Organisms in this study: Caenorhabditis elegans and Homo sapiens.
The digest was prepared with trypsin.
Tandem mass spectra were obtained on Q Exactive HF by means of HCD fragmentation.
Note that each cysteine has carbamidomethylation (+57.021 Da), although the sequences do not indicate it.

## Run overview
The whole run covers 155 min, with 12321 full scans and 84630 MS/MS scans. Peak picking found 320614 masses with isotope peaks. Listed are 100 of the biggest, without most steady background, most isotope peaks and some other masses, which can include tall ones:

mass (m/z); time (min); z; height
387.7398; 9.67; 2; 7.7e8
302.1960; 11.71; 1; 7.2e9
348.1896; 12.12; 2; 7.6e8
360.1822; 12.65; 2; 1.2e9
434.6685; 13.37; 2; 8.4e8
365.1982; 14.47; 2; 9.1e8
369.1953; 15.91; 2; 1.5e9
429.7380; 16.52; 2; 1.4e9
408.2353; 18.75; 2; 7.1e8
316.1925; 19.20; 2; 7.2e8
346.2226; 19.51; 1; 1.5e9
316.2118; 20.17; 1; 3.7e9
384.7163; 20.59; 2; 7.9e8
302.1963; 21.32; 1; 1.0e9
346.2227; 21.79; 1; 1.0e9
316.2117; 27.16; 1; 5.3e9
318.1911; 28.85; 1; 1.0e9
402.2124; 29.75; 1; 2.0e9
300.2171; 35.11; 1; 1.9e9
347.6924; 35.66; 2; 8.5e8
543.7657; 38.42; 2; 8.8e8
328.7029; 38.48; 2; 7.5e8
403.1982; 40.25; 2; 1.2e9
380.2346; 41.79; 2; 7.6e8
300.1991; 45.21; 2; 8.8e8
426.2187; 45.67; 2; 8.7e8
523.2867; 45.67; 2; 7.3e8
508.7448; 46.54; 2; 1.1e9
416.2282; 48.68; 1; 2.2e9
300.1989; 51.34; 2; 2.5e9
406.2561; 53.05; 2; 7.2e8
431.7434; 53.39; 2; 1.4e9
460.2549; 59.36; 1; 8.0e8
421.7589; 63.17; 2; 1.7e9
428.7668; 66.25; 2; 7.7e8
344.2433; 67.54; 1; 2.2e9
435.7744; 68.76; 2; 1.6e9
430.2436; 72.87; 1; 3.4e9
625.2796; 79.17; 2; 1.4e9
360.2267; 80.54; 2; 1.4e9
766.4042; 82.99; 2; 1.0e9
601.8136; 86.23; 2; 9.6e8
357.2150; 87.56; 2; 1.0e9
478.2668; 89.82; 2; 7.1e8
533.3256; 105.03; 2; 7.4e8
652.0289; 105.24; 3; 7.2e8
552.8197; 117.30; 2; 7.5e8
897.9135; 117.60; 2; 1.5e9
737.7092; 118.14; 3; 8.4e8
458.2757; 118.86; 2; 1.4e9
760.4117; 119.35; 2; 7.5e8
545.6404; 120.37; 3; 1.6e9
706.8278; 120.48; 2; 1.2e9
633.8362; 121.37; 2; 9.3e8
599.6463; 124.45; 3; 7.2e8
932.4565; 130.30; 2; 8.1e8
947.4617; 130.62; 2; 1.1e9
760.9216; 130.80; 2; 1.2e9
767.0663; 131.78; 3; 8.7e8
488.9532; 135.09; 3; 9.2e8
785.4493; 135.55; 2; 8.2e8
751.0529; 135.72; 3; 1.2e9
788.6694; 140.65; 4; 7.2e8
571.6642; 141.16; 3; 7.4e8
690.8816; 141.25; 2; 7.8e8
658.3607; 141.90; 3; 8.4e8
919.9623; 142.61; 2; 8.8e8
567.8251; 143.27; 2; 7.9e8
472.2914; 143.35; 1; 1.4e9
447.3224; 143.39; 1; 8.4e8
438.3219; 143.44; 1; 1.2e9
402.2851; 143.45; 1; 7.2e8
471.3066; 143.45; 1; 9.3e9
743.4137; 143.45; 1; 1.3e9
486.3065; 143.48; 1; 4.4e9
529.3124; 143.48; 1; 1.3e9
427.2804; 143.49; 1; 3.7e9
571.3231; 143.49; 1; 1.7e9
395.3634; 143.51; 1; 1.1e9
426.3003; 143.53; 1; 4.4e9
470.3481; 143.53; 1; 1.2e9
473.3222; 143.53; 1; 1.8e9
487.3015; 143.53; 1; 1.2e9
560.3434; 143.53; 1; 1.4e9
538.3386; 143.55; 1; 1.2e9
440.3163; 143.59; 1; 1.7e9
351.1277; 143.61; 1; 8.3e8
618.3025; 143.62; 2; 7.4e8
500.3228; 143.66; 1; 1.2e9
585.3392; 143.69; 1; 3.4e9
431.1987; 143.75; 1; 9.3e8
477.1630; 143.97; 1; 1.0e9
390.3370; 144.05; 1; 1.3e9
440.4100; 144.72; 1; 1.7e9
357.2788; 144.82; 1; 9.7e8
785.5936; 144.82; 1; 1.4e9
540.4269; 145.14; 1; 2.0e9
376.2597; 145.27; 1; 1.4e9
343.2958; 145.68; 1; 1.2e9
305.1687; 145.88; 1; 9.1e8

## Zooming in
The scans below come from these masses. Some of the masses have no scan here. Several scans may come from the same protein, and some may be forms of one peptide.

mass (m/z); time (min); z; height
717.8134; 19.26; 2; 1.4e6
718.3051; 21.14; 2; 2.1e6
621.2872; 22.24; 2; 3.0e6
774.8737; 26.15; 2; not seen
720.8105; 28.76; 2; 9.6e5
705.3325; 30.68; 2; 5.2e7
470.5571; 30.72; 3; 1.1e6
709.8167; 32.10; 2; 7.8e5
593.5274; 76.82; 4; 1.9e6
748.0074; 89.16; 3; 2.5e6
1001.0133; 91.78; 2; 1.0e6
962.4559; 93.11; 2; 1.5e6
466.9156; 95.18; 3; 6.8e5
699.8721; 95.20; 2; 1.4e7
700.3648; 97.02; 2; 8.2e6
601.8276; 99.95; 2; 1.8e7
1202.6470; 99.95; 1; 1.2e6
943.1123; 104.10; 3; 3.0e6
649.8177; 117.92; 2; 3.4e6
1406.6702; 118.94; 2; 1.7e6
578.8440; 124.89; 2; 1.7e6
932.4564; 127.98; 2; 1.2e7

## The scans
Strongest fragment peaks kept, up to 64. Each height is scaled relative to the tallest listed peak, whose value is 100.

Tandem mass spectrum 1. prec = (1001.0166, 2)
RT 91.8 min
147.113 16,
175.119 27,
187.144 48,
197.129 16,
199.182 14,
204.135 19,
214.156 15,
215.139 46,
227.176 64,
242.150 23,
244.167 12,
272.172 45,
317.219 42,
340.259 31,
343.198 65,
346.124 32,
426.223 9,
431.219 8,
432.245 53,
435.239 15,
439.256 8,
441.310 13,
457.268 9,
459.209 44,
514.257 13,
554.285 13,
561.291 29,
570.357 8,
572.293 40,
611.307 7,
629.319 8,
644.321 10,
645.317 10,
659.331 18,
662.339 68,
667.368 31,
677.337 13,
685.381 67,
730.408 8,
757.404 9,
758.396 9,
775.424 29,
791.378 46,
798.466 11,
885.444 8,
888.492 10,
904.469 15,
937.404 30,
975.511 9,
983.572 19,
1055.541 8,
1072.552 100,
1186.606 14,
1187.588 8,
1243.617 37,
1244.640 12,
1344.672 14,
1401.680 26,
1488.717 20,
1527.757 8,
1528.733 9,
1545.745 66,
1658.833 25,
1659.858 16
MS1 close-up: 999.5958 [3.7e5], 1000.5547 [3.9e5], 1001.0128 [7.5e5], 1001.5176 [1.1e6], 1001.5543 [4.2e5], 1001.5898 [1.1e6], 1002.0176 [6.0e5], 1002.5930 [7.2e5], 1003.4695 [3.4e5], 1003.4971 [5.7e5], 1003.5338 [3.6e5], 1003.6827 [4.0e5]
Peptide candidates:
1. TLQIGSGTGNPAINNQYPR: 99%
From: CUB-like domain-containing protein (CELE_F35E12.10, O02362)
What each peak is:
1072.552: y9
1545.745: y15
343.198: b3
187.144: a2
215.139: b2
791.378: y6
272.172: y2
1243.617: y11
175.119: y1
1401.680: y13
1658.833: y16
242.150: int(LQ)
1488.717: y14
197.129: b2-H2O
904.469: y7
214.156: int(LQ-CO)
435.239: y3
1186.606: y10
1344.672: y12
677.337: y5
975.511: y8
758.396: b8
1528.733: y15-NH3
1055.541: y9-NH3
439.256: b4-NH3
885.444: y17-NH3(2+)
1527.757: y15-H2O
730.408: a8

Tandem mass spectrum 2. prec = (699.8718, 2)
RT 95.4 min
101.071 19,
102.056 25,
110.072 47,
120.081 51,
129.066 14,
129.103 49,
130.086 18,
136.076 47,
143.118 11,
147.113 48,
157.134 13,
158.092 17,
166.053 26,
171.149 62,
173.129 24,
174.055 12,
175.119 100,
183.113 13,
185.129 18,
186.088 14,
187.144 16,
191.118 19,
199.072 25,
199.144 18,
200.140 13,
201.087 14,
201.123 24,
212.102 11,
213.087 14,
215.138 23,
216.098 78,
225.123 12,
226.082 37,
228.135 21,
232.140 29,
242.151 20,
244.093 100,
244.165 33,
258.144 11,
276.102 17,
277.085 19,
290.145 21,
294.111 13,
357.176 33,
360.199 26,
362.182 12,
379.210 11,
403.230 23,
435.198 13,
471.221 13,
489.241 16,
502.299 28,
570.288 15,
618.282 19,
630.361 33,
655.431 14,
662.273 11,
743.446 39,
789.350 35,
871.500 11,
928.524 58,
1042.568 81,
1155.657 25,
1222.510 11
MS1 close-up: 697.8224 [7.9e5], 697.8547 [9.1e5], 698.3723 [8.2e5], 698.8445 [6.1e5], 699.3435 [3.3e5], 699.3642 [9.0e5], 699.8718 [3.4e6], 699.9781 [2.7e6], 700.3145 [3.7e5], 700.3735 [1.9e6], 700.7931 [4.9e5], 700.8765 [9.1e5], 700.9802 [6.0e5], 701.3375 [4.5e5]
Peptide candidates:
1. NELNGQLQVLDR: 99%
From: Probable elongation factor 1-gamma (eef-1G, P54412)
What each peak is:
244.093: b2
175.119: y1
1042.568: y9
216.098: a2
928.524: y8
743.446: y6
226.082: b2-H2O
630.361: y5
357.176: b3
502.299: y4
1155.657: y10
102.056: immonium E
403.230: y3
290.145: y2
101.071: immonium Q
158.092: y1-NH3
471.221: b4
871.500: y7

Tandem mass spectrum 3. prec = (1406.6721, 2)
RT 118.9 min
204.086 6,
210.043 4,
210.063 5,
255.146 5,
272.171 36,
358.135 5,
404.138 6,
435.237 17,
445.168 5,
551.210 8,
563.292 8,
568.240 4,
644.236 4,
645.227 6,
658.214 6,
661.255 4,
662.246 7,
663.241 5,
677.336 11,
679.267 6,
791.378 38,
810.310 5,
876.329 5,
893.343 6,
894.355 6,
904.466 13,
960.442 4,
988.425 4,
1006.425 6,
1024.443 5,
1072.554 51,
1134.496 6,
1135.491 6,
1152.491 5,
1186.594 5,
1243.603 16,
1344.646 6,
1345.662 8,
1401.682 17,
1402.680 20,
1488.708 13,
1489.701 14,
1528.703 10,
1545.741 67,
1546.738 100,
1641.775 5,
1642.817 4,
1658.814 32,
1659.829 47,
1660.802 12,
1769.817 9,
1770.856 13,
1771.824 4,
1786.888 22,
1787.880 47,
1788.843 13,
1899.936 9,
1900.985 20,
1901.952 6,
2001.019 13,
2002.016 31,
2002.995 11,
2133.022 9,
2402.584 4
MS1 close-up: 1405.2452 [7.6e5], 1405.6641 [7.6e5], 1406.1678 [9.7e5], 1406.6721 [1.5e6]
Peptide candidates:
1. FSSNDQMTLQIGSGTGNPAINNQYPR picked at isotope +2: 99%
From: CUB-like domain-containing protein (CELE_F35E12.10, O02362)
What each peak is:
1546.738: y15 M+1
1545.741: y15
1072.554: y9
1787.880: y17 M+1
1659.829: y16 M+1
791.378: y6
272.171: y2
1658.814: y16
2002.016: y19 M+1
1786.888: y17
1402.680: y13 M+1
1401.682: y13
435.237: y3
1243.603: y11
1489.701: y14 M+1
1488.708: y14
904.466: y7
2001.019: y19
677.336: y5
1528.703: y15-NH3
1899.936: y18
563.292: y4
551.210: b5
662.246: b6-NH3
404.138: int(SSND)
893.343: b8-H2O
679.267: b6
1006.425: b9-H2O
1135.491: b10-NH3
1134.496: b10-H2O
1344.646: y12
255.146: y2-NH3
445.168: int(SNDQ)
1641.775: y16-NH3
1186.594: y10
1024.443: b9
810.310: b7
358.135: int(NDQ)
1152.491: b10
661.255: b6-H2O

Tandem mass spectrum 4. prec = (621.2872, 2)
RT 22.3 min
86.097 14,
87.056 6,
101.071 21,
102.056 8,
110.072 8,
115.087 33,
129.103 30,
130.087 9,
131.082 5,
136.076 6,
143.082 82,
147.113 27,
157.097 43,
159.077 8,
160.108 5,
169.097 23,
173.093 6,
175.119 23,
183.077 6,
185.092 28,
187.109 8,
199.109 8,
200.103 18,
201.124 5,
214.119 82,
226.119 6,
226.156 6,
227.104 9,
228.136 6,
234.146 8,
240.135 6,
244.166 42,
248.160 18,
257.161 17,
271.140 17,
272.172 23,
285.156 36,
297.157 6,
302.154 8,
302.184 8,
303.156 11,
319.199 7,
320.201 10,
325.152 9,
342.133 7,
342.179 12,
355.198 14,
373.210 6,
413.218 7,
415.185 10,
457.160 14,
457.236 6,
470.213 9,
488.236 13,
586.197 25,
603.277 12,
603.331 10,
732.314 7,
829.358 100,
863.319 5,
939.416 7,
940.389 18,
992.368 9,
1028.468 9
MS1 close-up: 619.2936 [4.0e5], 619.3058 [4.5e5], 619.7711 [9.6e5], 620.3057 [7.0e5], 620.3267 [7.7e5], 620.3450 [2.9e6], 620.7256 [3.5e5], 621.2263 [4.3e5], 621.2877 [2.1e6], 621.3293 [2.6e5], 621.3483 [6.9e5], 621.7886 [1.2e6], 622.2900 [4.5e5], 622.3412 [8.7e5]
Peptide candidates:
1. AAAAQPEDDEPK: 99%
From: Probable elongation factor 1-gamma (eef-1G, P54412)
What each peak is:
829.358: y7
214.119: b3
143.082: b2
244.166: y2
285.156: b4
115.087: a2
129.103: y1-H2O
147.113: y1
586.197: int(PEDDE)
101.071: immonium Q
200.103: int(AQ)
940.389: y8-NH3
257.161: a4
271.140: int(AAQ)
355.198: y3-H2O
457.160: int(PEDD)
488.236: y4
342.179: int(AAAQ)
415.185: y7(2+)
227.104: int(PE)
470.213: y8-H2O(2+)
130.087: y1-NH3
102.056: immonium E
199.109: int(PE-CO)
342.133: int(PED)
939.416: y8-H2O
732.314: y6
413.218: b5
373.210: y3
226.119: int(QP)
297.157: int(AQP)
226.156: y2-H2O

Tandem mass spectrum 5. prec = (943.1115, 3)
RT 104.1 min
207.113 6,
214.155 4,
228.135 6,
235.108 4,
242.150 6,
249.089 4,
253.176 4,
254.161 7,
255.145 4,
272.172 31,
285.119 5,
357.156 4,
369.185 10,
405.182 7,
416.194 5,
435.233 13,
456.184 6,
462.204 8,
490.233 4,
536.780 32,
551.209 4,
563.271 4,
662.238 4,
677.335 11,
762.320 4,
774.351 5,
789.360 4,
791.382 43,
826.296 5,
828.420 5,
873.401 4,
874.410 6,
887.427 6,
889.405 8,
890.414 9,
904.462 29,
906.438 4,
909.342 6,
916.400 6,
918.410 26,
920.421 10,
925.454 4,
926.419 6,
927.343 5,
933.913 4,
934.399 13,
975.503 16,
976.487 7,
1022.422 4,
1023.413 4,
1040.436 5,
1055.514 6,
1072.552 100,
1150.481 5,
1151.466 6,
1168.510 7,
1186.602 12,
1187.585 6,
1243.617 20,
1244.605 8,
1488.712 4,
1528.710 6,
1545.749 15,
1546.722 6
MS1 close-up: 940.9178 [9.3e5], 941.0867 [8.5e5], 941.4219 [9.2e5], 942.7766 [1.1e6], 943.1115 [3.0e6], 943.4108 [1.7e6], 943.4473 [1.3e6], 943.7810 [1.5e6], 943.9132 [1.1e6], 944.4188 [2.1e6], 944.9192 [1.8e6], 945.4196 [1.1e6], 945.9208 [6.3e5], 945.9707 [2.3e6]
Peptide candidates:
1. FSSNDQM[+15.9949]TLQIGSGTGNPAINNQYPR picked at isotope +1: 99%
From: CUB-like domain-containing protein (CELE_F35E12.10, O02362)
What each peak is:
1072.552: y9
791.382: y6
536.780: y9(2+)
272.172: y2
904.462: y7
1243.617: y11
975.503: y8
1545.749: y15
435.233: y3
1186.602: y10
677.335: y5
254.161: y2-H2O
1168.510: b10
228.135: int(IN)
909.342: b8-H2O
1528.710: y15-NH3
242.150: int(LQ)
207.113: a2
1055.514: y9-NH3
887.427: y7-NH3
1151.466: b10-NH3
927.343: b8
1150.481: b10-H2O
774.351: y6-NH3
1040.436: b9
826.296: b7
1023.413: b9-NH3
1488.712: y14
255.145: y2-NH3
1022.422: b9-H2O
662.238: b6-NH3
214.155: int(LQ-CO)
551.209: b5
235.108: b2
249.089: int(M[+15.9949]T)
490.233: int(QM[+15.9949]TL)

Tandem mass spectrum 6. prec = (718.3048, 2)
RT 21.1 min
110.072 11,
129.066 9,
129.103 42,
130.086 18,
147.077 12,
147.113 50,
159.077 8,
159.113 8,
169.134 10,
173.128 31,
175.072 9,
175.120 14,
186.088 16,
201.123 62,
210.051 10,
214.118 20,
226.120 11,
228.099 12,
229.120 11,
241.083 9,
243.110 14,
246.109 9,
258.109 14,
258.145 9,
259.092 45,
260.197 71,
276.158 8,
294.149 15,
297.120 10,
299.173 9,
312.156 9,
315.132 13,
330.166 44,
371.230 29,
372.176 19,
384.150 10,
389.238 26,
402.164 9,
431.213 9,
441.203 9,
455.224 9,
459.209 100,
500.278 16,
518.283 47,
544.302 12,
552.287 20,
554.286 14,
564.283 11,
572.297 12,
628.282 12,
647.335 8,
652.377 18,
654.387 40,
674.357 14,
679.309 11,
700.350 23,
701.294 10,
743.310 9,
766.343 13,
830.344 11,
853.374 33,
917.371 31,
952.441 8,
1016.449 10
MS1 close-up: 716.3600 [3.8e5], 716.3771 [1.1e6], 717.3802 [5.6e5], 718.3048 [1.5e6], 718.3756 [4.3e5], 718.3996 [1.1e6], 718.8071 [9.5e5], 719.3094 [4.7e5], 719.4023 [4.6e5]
Peptide candidates:
1. SSTGSVSSN[+0.9840]GNYM[+15.9949]K: 99%
From: CUB-like domain-containing protein (CELE_F35E12.10, O02362)
What each peak is:
147.113: y1
129.103: y1-H2O
853.374: y8-CH4SO
917.371: y8
130.086: y1-NH3
294.149: y2
258.109: b3-H2O
315.132: b4-H2O
766.343: y7-CH4SO
147.077: a2
628.282: y5
830.344: y7
679.309: y6-CH4SO
564.283: y5-CH4SO
1016.449: y9
402.164: b5-H2O
175.072: b2
743.310: y6
952.441: y9-CH4SO

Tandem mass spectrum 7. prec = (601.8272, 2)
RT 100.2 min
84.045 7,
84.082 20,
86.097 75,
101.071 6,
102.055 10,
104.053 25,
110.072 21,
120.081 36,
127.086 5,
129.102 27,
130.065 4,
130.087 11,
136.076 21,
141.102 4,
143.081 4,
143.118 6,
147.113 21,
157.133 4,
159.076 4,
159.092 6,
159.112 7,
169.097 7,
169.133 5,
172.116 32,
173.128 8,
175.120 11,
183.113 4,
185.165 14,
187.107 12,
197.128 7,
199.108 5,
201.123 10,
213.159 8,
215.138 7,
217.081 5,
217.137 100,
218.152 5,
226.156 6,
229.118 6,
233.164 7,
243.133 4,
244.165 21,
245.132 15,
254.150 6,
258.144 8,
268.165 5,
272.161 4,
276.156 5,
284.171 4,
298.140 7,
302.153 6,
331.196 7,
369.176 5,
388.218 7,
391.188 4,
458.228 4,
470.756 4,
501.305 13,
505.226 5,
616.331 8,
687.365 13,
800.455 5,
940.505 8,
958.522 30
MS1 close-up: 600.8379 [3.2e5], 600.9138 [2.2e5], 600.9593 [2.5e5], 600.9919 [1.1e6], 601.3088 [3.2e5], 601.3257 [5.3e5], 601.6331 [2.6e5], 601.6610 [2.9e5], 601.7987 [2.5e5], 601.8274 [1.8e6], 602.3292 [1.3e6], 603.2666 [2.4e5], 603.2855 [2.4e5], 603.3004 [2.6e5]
Peptide candidates:
1. MIGTLADIGSPK: 99%
From: CUB-like domain-containing protein (CELE_F35E12.10, O02362)
What each peak is:
217.137: a2
86.097: immonium L/I
958.522: y10
129.102: y1-H2O
104.053: immonium M
147.113: y1
244.165: y2
84.082: immonium K-NH3
245.132: b2
687.365: y7
501.305: y5
130.087: y1-NH3
201.123: int(DI-CO)
940.505: y10-H2O
616.331: y6
258.144: int(IGS)
331.196: y3
197.128: int(TL-H2O)
215.138: int(TL)
388.218: y4
302.153: b3
254.150: int(IGT-H2O)
229.118: int(DI)
226.156: y2-H2O
800.455: y8
272.161: int(IGT)
159.076: int(GT)
470.756: y10-H2O(2+)

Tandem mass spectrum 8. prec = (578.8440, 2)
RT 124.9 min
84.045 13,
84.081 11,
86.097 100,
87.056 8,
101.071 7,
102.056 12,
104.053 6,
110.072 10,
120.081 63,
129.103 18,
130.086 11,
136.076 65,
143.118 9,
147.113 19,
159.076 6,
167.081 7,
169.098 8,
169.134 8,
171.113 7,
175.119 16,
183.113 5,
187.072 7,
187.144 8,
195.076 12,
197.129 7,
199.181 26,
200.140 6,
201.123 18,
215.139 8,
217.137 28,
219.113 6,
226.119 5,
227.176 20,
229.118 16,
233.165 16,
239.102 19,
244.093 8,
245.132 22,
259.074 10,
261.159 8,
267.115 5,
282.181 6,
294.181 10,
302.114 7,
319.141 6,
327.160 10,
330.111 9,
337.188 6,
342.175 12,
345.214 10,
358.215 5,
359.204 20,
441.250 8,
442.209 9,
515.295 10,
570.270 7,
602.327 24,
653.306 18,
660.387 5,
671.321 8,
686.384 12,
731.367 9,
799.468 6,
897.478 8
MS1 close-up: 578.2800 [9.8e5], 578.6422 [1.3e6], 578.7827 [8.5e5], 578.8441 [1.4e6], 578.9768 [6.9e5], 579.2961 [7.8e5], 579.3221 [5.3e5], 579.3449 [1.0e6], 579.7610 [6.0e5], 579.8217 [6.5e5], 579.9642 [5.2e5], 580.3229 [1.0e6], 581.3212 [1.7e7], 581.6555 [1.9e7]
Peptide candidates:
1. MLLLSGPAGLGK: 90%
From: AAA+ ATPase domain-containing protein (ctf-18, Q21350)
What each peak is:
86.097: immonium L/I
217.137: a2
245.132: b2
147.113: y1
129.103: y1-H2O
686.384: y8
84.081: immonium K-NH3
130.086: y1-NH3
799.468: y9
104.053: immonium M
358.215: b3
226.119: int(GPA)

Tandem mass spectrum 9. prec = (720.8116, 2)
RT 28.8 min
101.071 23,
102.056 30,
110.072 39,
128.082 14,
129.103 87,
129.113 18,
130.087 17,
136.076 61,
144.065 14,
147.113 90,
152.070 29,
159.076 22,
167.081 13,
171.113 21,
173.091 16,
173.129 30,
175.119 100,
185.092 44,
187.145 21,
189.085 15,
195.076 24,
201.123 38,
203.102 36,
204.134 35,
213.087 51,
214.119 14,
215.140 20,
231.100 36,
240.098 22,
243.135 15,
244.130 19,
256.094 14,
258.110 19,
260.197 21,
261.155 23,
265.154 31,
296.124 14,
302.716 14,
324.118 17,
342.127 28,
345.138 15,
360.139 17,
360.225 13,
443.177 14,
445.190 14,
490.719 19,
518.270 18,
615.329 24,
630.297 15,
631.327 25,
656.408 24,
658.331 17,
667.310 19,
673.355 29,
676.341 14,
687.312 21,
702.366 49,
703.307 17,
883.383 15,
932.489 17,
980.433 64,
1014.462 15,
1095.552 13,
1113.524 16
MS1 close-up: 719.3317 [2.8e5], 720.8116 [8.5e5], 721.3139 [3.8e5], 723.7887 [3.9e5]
Peptide candidates:
1. ETETPSEYENNK: 95%
From: AAA+ ATPase domain-containing protein (ctf-18, Q21350)
What each peak is:
147.113: y1
129.103: y1-H2O
980.433: y8
136.076: immonium Y
213.087: b2-H2O
203.102: a2
231.100: b2
102.056: a1
342.127: b3-H2O
261.155: y2
244.130: y2-NH3
490.719: y8(2+)
667.310: y5
360.139: b3
130.087: y1-NH3
883.383: y7
443.177: b4-H2O

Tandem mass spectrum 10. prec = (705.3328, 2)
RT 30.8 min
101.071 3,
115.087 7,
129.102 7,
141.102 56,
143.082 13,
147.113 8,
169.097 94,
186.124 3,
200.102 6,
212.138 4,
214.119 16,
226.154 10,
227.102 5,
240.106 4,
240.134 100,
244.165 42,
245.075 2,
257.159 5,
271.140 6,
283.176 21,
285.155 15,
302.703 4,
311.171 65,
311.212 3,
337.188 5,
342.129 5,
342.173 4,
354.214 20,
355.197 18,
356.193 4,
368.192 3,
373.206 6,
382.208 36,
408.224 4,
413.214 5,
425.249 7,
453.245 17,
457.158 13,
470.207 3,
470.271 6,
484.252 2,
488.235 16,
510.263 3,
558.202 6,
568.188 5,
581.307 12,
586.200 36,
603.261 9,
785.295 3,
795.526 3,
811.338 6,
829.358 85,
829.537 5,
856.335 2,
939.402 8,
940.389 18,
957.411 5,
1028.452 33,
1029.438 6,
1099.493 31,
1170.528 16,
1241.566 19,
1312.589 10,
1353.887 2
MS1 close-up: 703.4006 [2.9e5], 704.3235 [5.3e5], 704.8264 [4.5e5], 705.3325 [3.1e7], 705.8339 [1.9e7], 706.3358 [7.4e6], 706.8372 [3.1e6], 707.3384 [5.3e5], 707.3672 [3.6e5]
Relative to scan 4, this peptide measures about 168.09 Da heavier. Recurring here: that scan's y1, y2, y3, y4 and y7. Moved by the same mass: that scan's b2 to 311.171 (b4 here), b3 to 382.208 (b5 here), b4 to 453.245 (b6 here), b5 to 581.307 (b7 here).
Peptide candidates:
1. PAAAAAQPEDDEPK: 99%
From: Probable elongation factor 1-gamma (eef-1G, P54412)
What each peak is:
240.134: b3
169.097: b2
829.358: y7
311.171: b4
141.102: a2
244.165: y2
382.208: b5
586.200: int(PEDDE)
1028.452: y9
1099.493: y10
283.176: a4
354.214: a5
1241.566: y12
940.389: y8-NH3
355.197: y3-H2O
453.245: b6
214.119: int(AAA)
488.235: y4
1170.528: y11
285.155: int(AAAA)
457.158: int(PEDD)
143.082: int(AA)
581.307: b7
1312.589: y13
226.154: y2-H2O
603.261: y5
147.113: y1
939.402: y8-H2O
115.087: int(AA-CO)
129.102: y1-H2O
425.249: a6
200.102: int(AQ)
271.140: int(AAQ)
373.206: y3
342.129: int(PED)
227.102: int(PE)
957.411: y8
212.138: a3
368.192: int(AAQP)
470.207: y8-H2O(2+)
101.071: immonium Q
245.075: int(ED)

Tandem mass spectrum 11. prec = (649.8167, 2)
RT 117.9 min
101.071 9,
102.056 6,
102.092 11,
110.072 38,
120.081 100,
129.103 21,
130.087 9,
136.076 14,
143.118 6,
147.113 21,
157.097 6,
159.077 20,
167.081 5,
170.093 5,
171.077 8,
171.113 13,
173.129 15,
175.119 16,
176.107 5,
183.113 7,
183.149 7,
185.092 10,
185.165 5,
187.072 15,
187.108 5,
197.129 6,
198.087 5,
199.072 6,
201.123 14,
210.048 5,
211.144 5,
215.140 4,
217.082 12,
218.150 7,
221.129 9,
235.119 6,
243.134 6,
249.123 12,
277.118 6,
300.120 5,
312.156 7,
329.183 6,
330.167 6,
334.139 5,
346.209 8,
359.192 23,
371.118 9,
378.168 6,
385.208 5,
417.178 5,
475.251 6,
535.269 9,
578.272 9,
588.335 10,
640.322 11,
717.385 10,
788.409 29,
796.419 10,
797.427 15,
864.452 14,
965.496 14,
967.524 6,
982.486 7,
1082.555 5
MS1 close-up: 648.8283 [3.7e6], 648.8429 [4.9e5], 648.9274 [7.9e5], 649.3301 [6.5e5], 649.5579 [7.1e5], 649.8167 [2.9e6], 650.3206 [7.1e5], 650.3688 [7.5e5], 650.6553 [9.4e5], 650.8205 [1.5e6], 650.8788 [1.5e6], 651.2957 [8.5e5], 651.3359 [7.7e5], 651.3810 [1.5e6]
Peptide candidates:
1. DAFTFELEQAK: 99%
From: Nuclear exosome regulator NRDE2 (nrde-2, G5EG51)
What each peak is:
120.081: immonium F
359.192: y6(2+)
147.113: y1
129.103: y1-H2O
159.077: a2
187.072: b2
965.496: y8
201.123: y2-NH3
864.452: y7
588.335: y5
717.385: y6
101.071: immonium Q
130.087: y1-NH3
346.209: y3
218.150: y2
102.056: immonium E
329.183: y3-NH3
475.251: y4
378.168: int(TFE)
334.139: b3
417.178: b4-H2O

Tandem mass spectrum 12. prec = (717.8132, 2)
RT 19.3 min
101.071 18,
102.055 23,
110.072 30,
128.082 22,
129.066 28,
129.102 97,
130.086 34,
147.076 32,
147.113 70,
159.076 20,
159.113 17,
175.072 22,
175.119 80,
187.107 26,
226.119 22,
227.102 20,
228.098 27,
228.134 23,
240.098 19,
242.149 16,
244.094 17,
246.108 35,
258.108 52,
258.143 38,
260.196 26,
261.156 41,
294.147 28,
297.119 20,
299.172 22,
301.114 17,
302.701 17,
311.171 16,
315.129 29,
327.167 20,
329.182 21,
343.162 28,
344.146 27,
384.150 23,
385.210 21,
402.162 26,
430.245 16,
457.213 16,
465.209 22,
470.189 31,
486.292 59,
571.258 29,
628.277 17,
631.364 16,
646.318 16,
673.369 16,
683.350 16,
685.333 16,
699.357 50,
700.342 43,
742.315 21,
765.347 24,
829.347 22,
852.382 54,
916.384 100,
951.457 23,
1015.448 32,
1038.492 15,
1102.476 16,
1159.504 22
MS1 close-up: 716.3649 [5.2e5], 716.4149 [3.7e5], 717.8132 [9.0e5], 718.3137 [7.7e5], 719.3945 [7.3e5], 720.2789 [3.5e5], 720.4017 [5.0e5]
Relative to scan 6, the neutral mass is about 0.98 Da lighter. Recurring here: that scan's b2, y1, y2 and y5. Moved by the same mass: that scan's y6 to 742.315, y7 to 829.347, y8 to 916.384, y9 to 1015.448.
Peptide candidates:
1. SSTGSVSSNGNYM[+15.9949]K: 99%
From: CUB-like domain-containing protein (CELE_F35E12.10, O02362)
What each peak is:
916.384: y8
129.102: y1-H2O
147.113: y1
852.382: y8-CH4SO
258.108: b3-H2O
246.108: int(STG)
130.086: y1-NH3
147.076: a2
1015.448: y9
315.129: b4-H2O
571.258: y4
294.147: y2
228.098: int(STG-H2O)
402.162: b5-H2O
765.347: y7-CH4SO
951.457: y9-CH4SO
1159.504: y11
175.072: b2
829.347: y7
742.315: y6
628.277: y5
1102.476: y10
457.213: y3

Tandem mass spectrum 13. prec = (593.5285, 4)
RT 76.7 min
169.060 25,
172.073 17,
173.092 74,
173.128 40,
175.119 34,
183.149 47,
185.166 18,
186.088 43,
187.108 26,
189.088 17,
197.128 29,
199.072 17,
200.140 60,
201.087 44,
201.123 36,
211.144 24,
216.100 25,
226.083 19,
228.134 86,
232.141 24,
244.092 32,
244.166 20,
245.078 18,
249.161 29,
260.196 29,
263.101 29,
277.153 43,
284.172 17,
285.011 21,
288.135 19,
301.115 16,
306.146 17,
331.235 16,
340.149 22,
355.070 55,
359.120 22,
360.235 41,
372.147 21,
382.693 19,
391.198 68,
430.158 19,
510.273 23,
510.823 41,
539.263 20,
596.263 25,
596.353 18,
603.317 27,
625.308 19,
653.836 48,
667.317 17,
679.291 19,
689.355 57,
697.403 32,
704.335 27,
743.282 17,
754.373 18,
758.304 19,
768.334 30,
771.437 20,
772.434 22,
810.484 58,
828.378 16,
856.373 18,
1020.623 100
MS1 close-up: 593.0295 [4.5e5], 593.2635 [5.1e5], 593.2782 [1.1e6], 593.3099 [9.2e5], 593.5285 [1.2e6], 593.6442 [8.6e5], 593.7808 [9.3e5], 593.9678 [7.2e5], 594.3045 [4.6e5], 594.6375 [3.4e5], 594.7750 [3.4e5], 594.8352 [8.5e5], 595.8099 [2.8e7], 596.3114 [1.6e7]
Peptide candidates:
1. FDVNTGNDEATWQRPYDGRK picked at isotope +2: 30%
2. FDVN[+0.9840]TGNDEATWQRPYDGRK picked at isotope +1: 30%
3. FDVNTGN[+0.9840]DEATWQRPYDGRK picked at isotope +1: 25%
From: CUB-like domain-containing protein (CELE_F35E12.10, O02362)
What each peak is (best match):
689.355: y11(2+)
653.836: y10(2+)
360.235: y3
263.101: b2
603.317: y9(2+)
510.273: y8(2+)

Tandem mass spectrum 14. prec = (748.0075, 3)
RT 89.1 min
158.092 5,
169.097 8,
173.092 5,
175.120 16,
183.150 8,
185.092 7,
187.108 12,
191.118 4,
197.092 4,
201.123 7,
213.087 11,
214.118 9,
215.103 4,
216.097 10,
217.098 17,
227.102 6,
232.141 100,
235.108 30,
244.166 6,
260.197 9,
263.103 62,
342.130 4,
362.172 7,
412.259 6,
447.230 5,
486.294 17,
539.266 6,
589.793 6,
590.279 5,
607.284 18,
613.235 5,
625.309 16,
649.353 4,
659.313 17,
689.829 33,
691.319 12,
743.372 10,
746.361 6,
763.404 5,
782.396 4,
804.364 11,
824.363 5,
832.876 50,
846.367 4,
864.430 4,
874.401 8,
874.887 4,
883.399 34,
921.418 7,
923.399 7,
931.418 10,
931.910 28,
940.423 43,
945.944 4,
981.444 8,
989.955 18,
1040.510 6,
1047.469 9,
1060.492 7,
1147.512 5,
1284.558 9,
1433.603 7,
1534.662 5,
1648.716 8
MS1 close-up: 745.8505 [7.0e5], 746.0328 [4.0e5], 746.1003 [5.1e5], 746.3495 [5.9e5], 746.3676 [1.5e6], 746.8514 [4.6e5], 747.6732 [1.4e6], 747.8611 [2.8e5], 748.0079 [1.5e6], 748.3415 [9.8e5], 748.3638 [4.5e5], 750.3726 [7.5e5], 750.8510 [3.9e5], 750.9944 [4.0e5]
Peptide candidates:
1. FDVNTGNDEATWQRPYDGR picked at isotope +1: 99%
From: CUB-like domain-containing protein (CELE_F35E12.10, O02362)
What each peak is:
232.141: y2
263.103: b2
832.876: y14(2+)
940.423: y16(2+)
883.399: y15(2+)
689.829: y11(2+)
235.108: a2
931.910: y16-NH3(2+)
607.284: y5
989.955: y17(2+)
625.309: y10(2+)
175.120: y1
187.108: int(DV-CO)
804.364: y13(2+)
216.097: int(NT)
931.418: y16-H2O(2+)
1047.469: y18(2+)
214.118: int(VN)
981.444: y17-NH3(2+)
362.172: b3
1060.492: y8-NH3
746.361: y6-NH3
589.793: y9(2+)
539.266: y8(2+)
824.363: y14-NH3(2+)
158.092: y1-NH3
173.092: int(AT)
874.887: y15-NH3(2+)
215.103: int(DV)

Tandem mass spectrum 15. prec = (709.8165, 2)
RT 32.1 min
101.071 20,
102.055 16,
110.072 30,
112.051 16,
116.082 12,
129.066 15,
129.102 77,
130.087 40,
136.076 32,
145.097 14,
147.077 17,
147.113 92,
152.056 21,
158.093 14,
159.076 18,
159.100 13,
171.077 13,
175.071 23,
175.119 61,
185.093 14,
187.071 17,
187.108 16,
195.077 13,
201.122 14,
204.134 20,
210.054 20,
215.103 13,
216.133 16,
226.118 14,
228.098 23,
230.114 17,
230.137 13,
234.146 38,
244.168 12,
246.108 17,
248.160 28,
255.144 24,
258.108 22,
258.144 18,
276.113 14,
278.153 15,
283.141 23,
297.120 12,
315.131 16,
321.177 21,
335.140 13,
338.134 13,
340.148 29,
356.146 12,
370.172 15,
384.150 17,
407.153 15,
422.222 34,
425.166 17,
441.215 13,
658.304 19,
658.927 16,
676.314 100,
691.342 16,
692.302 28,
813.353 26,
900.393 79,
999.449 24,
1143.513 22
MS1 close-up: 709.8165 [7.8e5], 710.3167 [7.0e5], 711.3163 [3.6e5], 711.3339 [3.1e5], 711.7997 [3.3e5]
Against scan 12, the neutral mass is about 15.99 Da lighter. The peaks in common include scan 12's b2 and y1. Moved by the same mass: scan 12's y2 to 278.153, y3 to 441.215, y7 to 813.353, y8 to 900.393, y9 to 999.449.
Peptide candidates:
1. SSTGSVSSNGNYMK: 99%
From: CUB-like domain-containing protein (CELE_F35E12.10, O02362)
What each peak is:
147.113: y1
900.393: y8
129.102: y1-H2O
130.087: y1-NH3
136.076: immonium Y
813.353: y7
999.449: y9
228.098: int(STG-H2O)
175.071: b2
1143.513: y11
258.108: b3-H2O
147.077: a2
246.108: int(STG)
315.131: b4-H2O
278.153: y2
441.215: y3

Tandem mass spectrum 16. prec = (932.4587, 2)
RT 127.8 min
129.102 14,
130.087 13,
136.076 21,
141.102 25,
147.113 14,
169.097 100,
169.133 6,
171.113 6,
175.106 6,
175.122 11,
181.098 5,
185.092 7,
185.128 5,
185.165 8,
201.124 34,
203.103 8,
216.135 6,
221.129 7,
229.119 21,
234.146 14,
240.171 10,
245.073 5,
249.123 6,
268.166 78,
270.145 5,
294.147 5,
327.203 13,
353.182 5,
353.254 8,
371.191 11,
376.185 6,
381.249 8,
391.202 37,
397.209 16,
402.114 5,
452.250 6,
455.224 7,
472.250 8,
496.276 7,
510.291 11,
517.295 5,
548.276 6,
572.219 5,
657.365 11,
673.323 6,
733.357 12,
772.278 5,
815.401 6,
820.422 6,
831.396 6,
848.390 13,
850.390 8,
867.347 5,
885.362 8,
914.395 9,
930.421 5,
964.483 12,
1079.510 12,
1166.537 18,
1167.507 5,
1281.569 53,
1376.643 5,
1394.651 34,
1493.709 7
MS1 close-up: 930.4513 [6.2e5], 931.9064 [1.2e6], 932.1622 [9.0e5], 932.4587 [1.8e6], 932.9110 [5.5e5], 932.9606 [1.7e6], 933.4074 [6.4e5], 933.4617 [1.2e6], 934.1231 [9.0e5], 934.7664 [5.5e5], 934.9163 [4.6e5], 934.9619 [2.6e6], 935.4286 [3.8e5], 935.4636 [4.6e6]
Peptide candidates: no reliable match

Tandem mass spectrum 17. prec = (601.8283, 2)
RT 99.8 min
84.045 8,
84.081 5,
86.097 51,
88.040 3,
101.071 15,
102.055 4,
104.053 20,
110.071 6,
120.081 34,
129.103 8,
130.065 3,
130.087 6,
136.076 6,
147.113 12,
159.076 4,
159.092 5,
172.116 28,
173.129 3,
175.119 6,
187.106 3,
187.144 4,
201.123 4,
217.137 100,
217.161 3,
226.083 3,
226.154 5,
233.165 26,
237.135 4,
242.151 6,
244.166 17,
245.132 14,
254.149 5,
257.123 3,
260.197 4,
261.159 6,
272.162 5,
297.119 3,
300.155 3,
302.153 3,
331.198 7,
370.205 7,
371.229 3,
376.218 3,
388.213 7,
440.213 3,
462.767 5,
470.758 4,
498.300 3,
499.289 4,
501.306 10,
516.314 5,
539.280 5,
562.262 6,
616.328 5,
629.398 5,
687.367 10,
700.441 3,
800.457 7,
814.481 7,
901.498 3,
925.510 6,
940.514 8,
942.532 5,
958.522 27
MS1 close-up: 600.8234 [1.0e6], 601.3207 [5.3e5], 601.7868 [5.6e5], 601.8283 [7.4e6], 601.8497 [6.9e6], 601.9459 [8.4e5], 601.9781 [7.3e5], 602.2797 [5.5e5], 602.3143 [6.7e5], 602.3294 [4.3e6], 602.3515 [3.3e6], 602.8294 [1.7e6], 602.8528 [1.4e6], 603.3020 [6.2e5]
Same precursor as scan 7 and at about the same time. Recurring here: that scan's y1, y2, y3, y5, y6, y7, y8 and y10.
Peptide candidates:
1. MIGTLADIGSPK: 99%
From: CUB-like domain-containing protein (CELE_F35E12.10, O02362)
What each peak is:
217.137: a2
86.097: immonium L/I
958.522: y10
104.053: immonium M
244.166: y2
245.132: b2
147.113: y1
501.306: y5
687.367: y7
940.514: y10-H2O
129.103: y1-H2O
370.205: y4-H2O
800.457: y8
331.198: y3
130.087: y1-NH3
272.162: int(IGT)
254.149: int(IGT-H2O)
616.328: y6
84.081: immonium K-NH3
226.154: y2-H2O
470.758: y10-H2O(2+)
159.076: int(GT)
302.153: b3
300.155: y6-NH3(2+)
88.040: immonium D
901.498: y9
Probably co-isolated: FLQNAIQQLK (2+, m/z 601.85): y2 260.197, b2 261.159, y4 516.314, y5 629.398, y7 814.481, y8 942.532

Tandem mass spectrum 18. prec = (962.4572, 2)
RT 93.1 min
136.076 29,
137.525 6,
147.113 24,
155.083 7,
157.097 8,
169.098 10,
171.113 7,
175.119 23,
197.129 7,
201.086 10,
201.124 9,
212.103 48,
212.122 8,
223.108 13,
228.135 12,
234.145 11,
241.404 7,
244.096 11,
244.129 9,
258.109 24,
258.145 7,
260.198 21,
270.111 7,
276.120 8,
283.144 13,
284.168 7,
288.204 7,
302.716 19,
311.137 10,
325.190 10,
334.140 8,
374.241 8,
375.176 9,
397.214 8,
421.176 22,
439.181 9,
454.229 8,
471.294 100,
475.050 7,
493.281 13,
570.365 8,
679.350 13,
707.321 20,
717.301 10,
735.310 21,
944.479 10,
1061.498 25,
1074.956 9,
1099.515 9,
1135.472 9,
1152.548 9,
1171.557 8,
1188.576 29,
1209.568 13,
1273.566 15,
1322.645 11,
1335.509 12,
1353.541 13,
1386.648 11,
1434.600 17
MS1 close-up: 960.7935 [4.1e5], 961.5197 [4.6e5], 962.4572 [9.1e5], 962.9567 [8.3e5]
Peptide candidates:
1. STSYVIGNDATTM[+15.9949]IGYSK: 90%
From: CUB-like domain-containing protein (CELE_F35E12.10, O02362)
What each peak is:
136.076: immonium Y
258.109: b3-H2O
147.113: y1
421.176: b4-H2O
1273.566: y12
1209.568: y12-CH4SO
234.145: y2
1386.648: y13
439.181: b4
1152.548: y11-CH4SO
276.120: b3
397.214: y3
454.229: y4
Probably co-isolated: FYGETHPTSDMSVPNLK (2+, m/z 961.95): y2 260.198, b2 311.137, y3 374.241, y4 471.294, y5 570.365, b6 735.310, b10 1135.472, b12 1353.541

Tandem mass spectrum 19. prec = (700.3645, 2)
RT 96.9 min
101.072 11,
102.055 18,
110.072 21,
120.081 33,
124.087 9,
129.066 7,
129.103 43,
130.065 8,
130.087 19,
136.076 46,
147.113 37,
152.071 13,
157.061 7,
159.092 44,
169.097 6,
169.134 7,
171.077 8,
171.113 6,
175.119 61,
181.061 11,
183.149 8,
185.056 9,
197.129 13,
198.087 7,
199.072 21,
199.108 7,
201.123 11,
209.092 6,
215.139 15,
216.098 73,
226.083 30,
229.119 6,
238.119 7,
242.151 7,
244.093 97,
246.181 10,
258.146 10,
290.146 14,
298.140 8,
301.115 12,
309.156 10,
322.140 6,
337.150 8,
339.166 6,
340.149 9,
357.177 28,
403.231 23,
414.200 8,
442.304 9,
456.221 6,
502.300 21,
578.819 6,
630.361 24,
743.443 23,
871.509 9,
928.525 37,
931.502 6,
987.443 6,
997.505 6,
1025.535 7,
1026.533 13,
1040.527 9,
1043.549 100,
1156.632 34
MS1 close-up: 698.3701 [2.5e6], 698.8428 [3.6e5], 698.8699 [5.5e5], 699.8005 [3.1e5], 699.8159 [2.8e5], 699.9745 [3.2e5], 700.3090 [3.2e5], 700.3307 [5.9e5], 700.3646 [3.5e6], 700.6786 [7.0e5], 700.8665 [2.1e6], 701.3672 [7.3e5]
Against scan 2, this peptide measures about 0.99 Da heavier. Shared peaks include scan 2's y1, y2, y3, y4, y5, y6, y7 and y8. Shifted by that mass: that scan's y9 to 1043.549, y10 to 1156.632.
Peptide candidates:
1. NELN[+0.9840]GQLQVLDR: 99%
From: Probable elongation factor 1-gamma (eef-1G, P54412)
What each peak is:
1043.549: y9
244.093: b2
216.098: a2
175.119: y1
928.525: y8
1156.632: y10
226.083: b2-H2O
357.177: b3
630.361: y5
403.231: y3
743.443: y6
502.300: y4
102.055: immonium E
290.146: y2
1026.533: y9-NH3
301.115: int(N[+0.9840]GQ)
201.123: int(LN[+0.9840]-CO)
101.072: immonium Q
871.509: y7
340.149: b3-NH3
414.200: int(LN[+0.9840]GQ)
242.151: int(QL)
1025.535: y9-H2O
578.819: y10(2+)
997.505: b9
229.119: int(LN[+0.9840])
339.166: b3-H2O

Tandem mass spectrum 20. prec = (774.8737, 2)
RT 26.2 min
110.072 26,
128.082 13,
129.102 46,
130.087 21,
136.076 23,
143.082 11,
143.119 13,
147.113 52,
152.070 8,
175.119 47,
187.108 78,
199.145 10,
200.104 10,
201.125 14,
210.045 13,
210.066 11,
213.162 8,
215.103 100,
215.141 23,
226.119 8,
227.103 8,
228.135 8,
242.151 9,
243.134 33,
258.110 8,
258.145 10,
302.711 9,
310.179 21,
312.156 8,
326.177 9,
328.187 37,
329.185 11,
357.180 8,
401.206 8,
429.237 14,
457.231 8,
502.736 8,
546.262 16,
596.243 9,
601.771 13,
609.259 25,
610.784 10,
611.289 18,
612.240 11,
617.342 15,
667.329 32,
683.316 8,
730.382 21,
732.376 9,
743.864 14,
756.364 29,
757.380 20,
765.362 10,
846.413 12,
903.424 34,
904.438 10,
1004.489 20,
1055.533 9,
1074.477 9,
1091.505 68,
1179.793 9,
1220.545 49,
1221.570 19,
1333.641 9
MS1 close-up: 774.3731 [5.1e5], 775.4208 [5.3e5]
Peptide candidates:
1. DVIESTGNDENARK picked at isotope +1: 99%
From: Gamma tubulin complex component protein N-terminal domain-containing protein (gip-1, Q8ITY3)
What each peak is:
215.103: b2
187.108: a2
1091.505: y10
147.113: y1
1220.545: y11
129.102: y1-H2O
328.187: b3
903.424: y8
243.134: int(IE)
667.329: y12(2+)
215.141: int(IE-CO)
310.179: b3-H2O
130.087: y1-NH3
1004.489: y9
611.289: y11(2+) M+1
546.262: y10(2+)
617.342: y5
429.237: a4
601.771: y11-H2O(2+)
846.413: y7
765.362: precursor-H2O(2+)
610.784: y11(2+)
1333.641: y12
1074.477: y10-NH3
732.376: y6
213.162: int(VI)
457.231: b4
502.736: y9(2+)

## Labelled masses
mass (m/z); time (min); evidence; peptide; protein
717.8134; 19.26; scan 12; SSTGSVSSNGNYM[+15.9949]K; CUB-like domain-containing protein (O02362)
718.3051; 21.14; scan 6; SSTGSVSSN[+0.9840]GNYM[+15.9949]K; CUB-like domain-containing protein (O02362)
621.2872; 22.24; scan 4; AAAAQPEDDEPK; eef-1G
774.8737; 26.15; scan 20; DVIESTGNDENARK picked at isotope +1; gip-1
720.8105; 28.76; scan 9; ETETPSEYENNK; ctf-18
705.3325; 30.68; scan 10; PAAAAAQPEDDEPK; eef-1G
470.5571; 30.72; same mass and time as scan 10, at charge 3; PAAAAAQPEDDEPK; eef-1G
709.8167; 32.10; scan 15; SSTGSVSSNGNYMK; CUB-like domain-containing protein (O02362)
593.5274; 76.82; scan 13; FDVNTGNDEATWQRPYDGRK picked at isotope +2 (uncertain); CUB-like domain-containing protein (O02362)
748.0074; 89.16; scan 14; FDVNTGNDEATWQRPYDGR picked at isotope +1; CUB-like domain-containing protein (O02362)
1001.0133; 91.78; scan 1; TLQIGSGTGNPAINNQYPR; CUB-like domain-containing protein (O02362)
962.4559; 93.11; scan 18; STSYVIGNDATTM[+15.9949]IGYSK; CUB-like domain-containing protein (O02362)
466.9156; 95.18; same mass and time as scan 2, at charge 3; NELNGQLQVLDR; eef-1G
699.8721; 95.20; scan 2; NELNGQLQVLDR; eef-1G
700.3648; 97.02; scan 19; NELN[+0.9840]GQLQVLDR; eef-1G
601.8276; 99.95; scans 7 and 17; MIGTLADIGSPK; CUB-like domain-containing protein (O02362)
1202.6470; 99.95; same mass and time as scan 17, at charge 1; MIGTLADIGSPK; CUB-like domain-containing protein (O02362)
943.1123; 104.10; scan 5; FSSNDQM[+15.9949]TLQIGSGTGNPAINNQYPR picked at isotope +1; CUB-like domain-containing protein (O02362)
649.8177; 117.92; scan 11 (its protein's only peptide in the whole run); DAFTFELEQAK; nrde-2 (rests on one peptide)
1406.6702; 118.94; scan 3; FSSNDQMTLQIGSGTGNPAINNQYPR picked at isotope +2; CUB-like domain-containing protein (O02362)
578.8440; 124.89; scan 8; MLLLSGPAGLGK; ctf-18
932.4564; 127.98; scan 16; unlabelled; -

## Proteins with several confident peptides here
- Scans 1, 3, 5, 6, 7, 12, 13, 14, 15, 17 and 18: 7 peptides of CUB-like domain-containing protein (CELE_F35E12.10, O02362). These scans cover residues 201-212, 232-249, 347-366, 406-431 and 434-447 of its 487 residues.
- Scans 2, 4, 10 and 19: 3 peptides of Probable elongation factor 1-gamma (eef-1G, P54412). These scans cover residues 111-122 and 222-235 of its 398 residues.
- Scans 8 and 9: 2 peptides of AAA+ ATPase domain-containing protein (ctf-18, Q21350). These scans cover residues 246-257 and 332-343 of its 850 residues.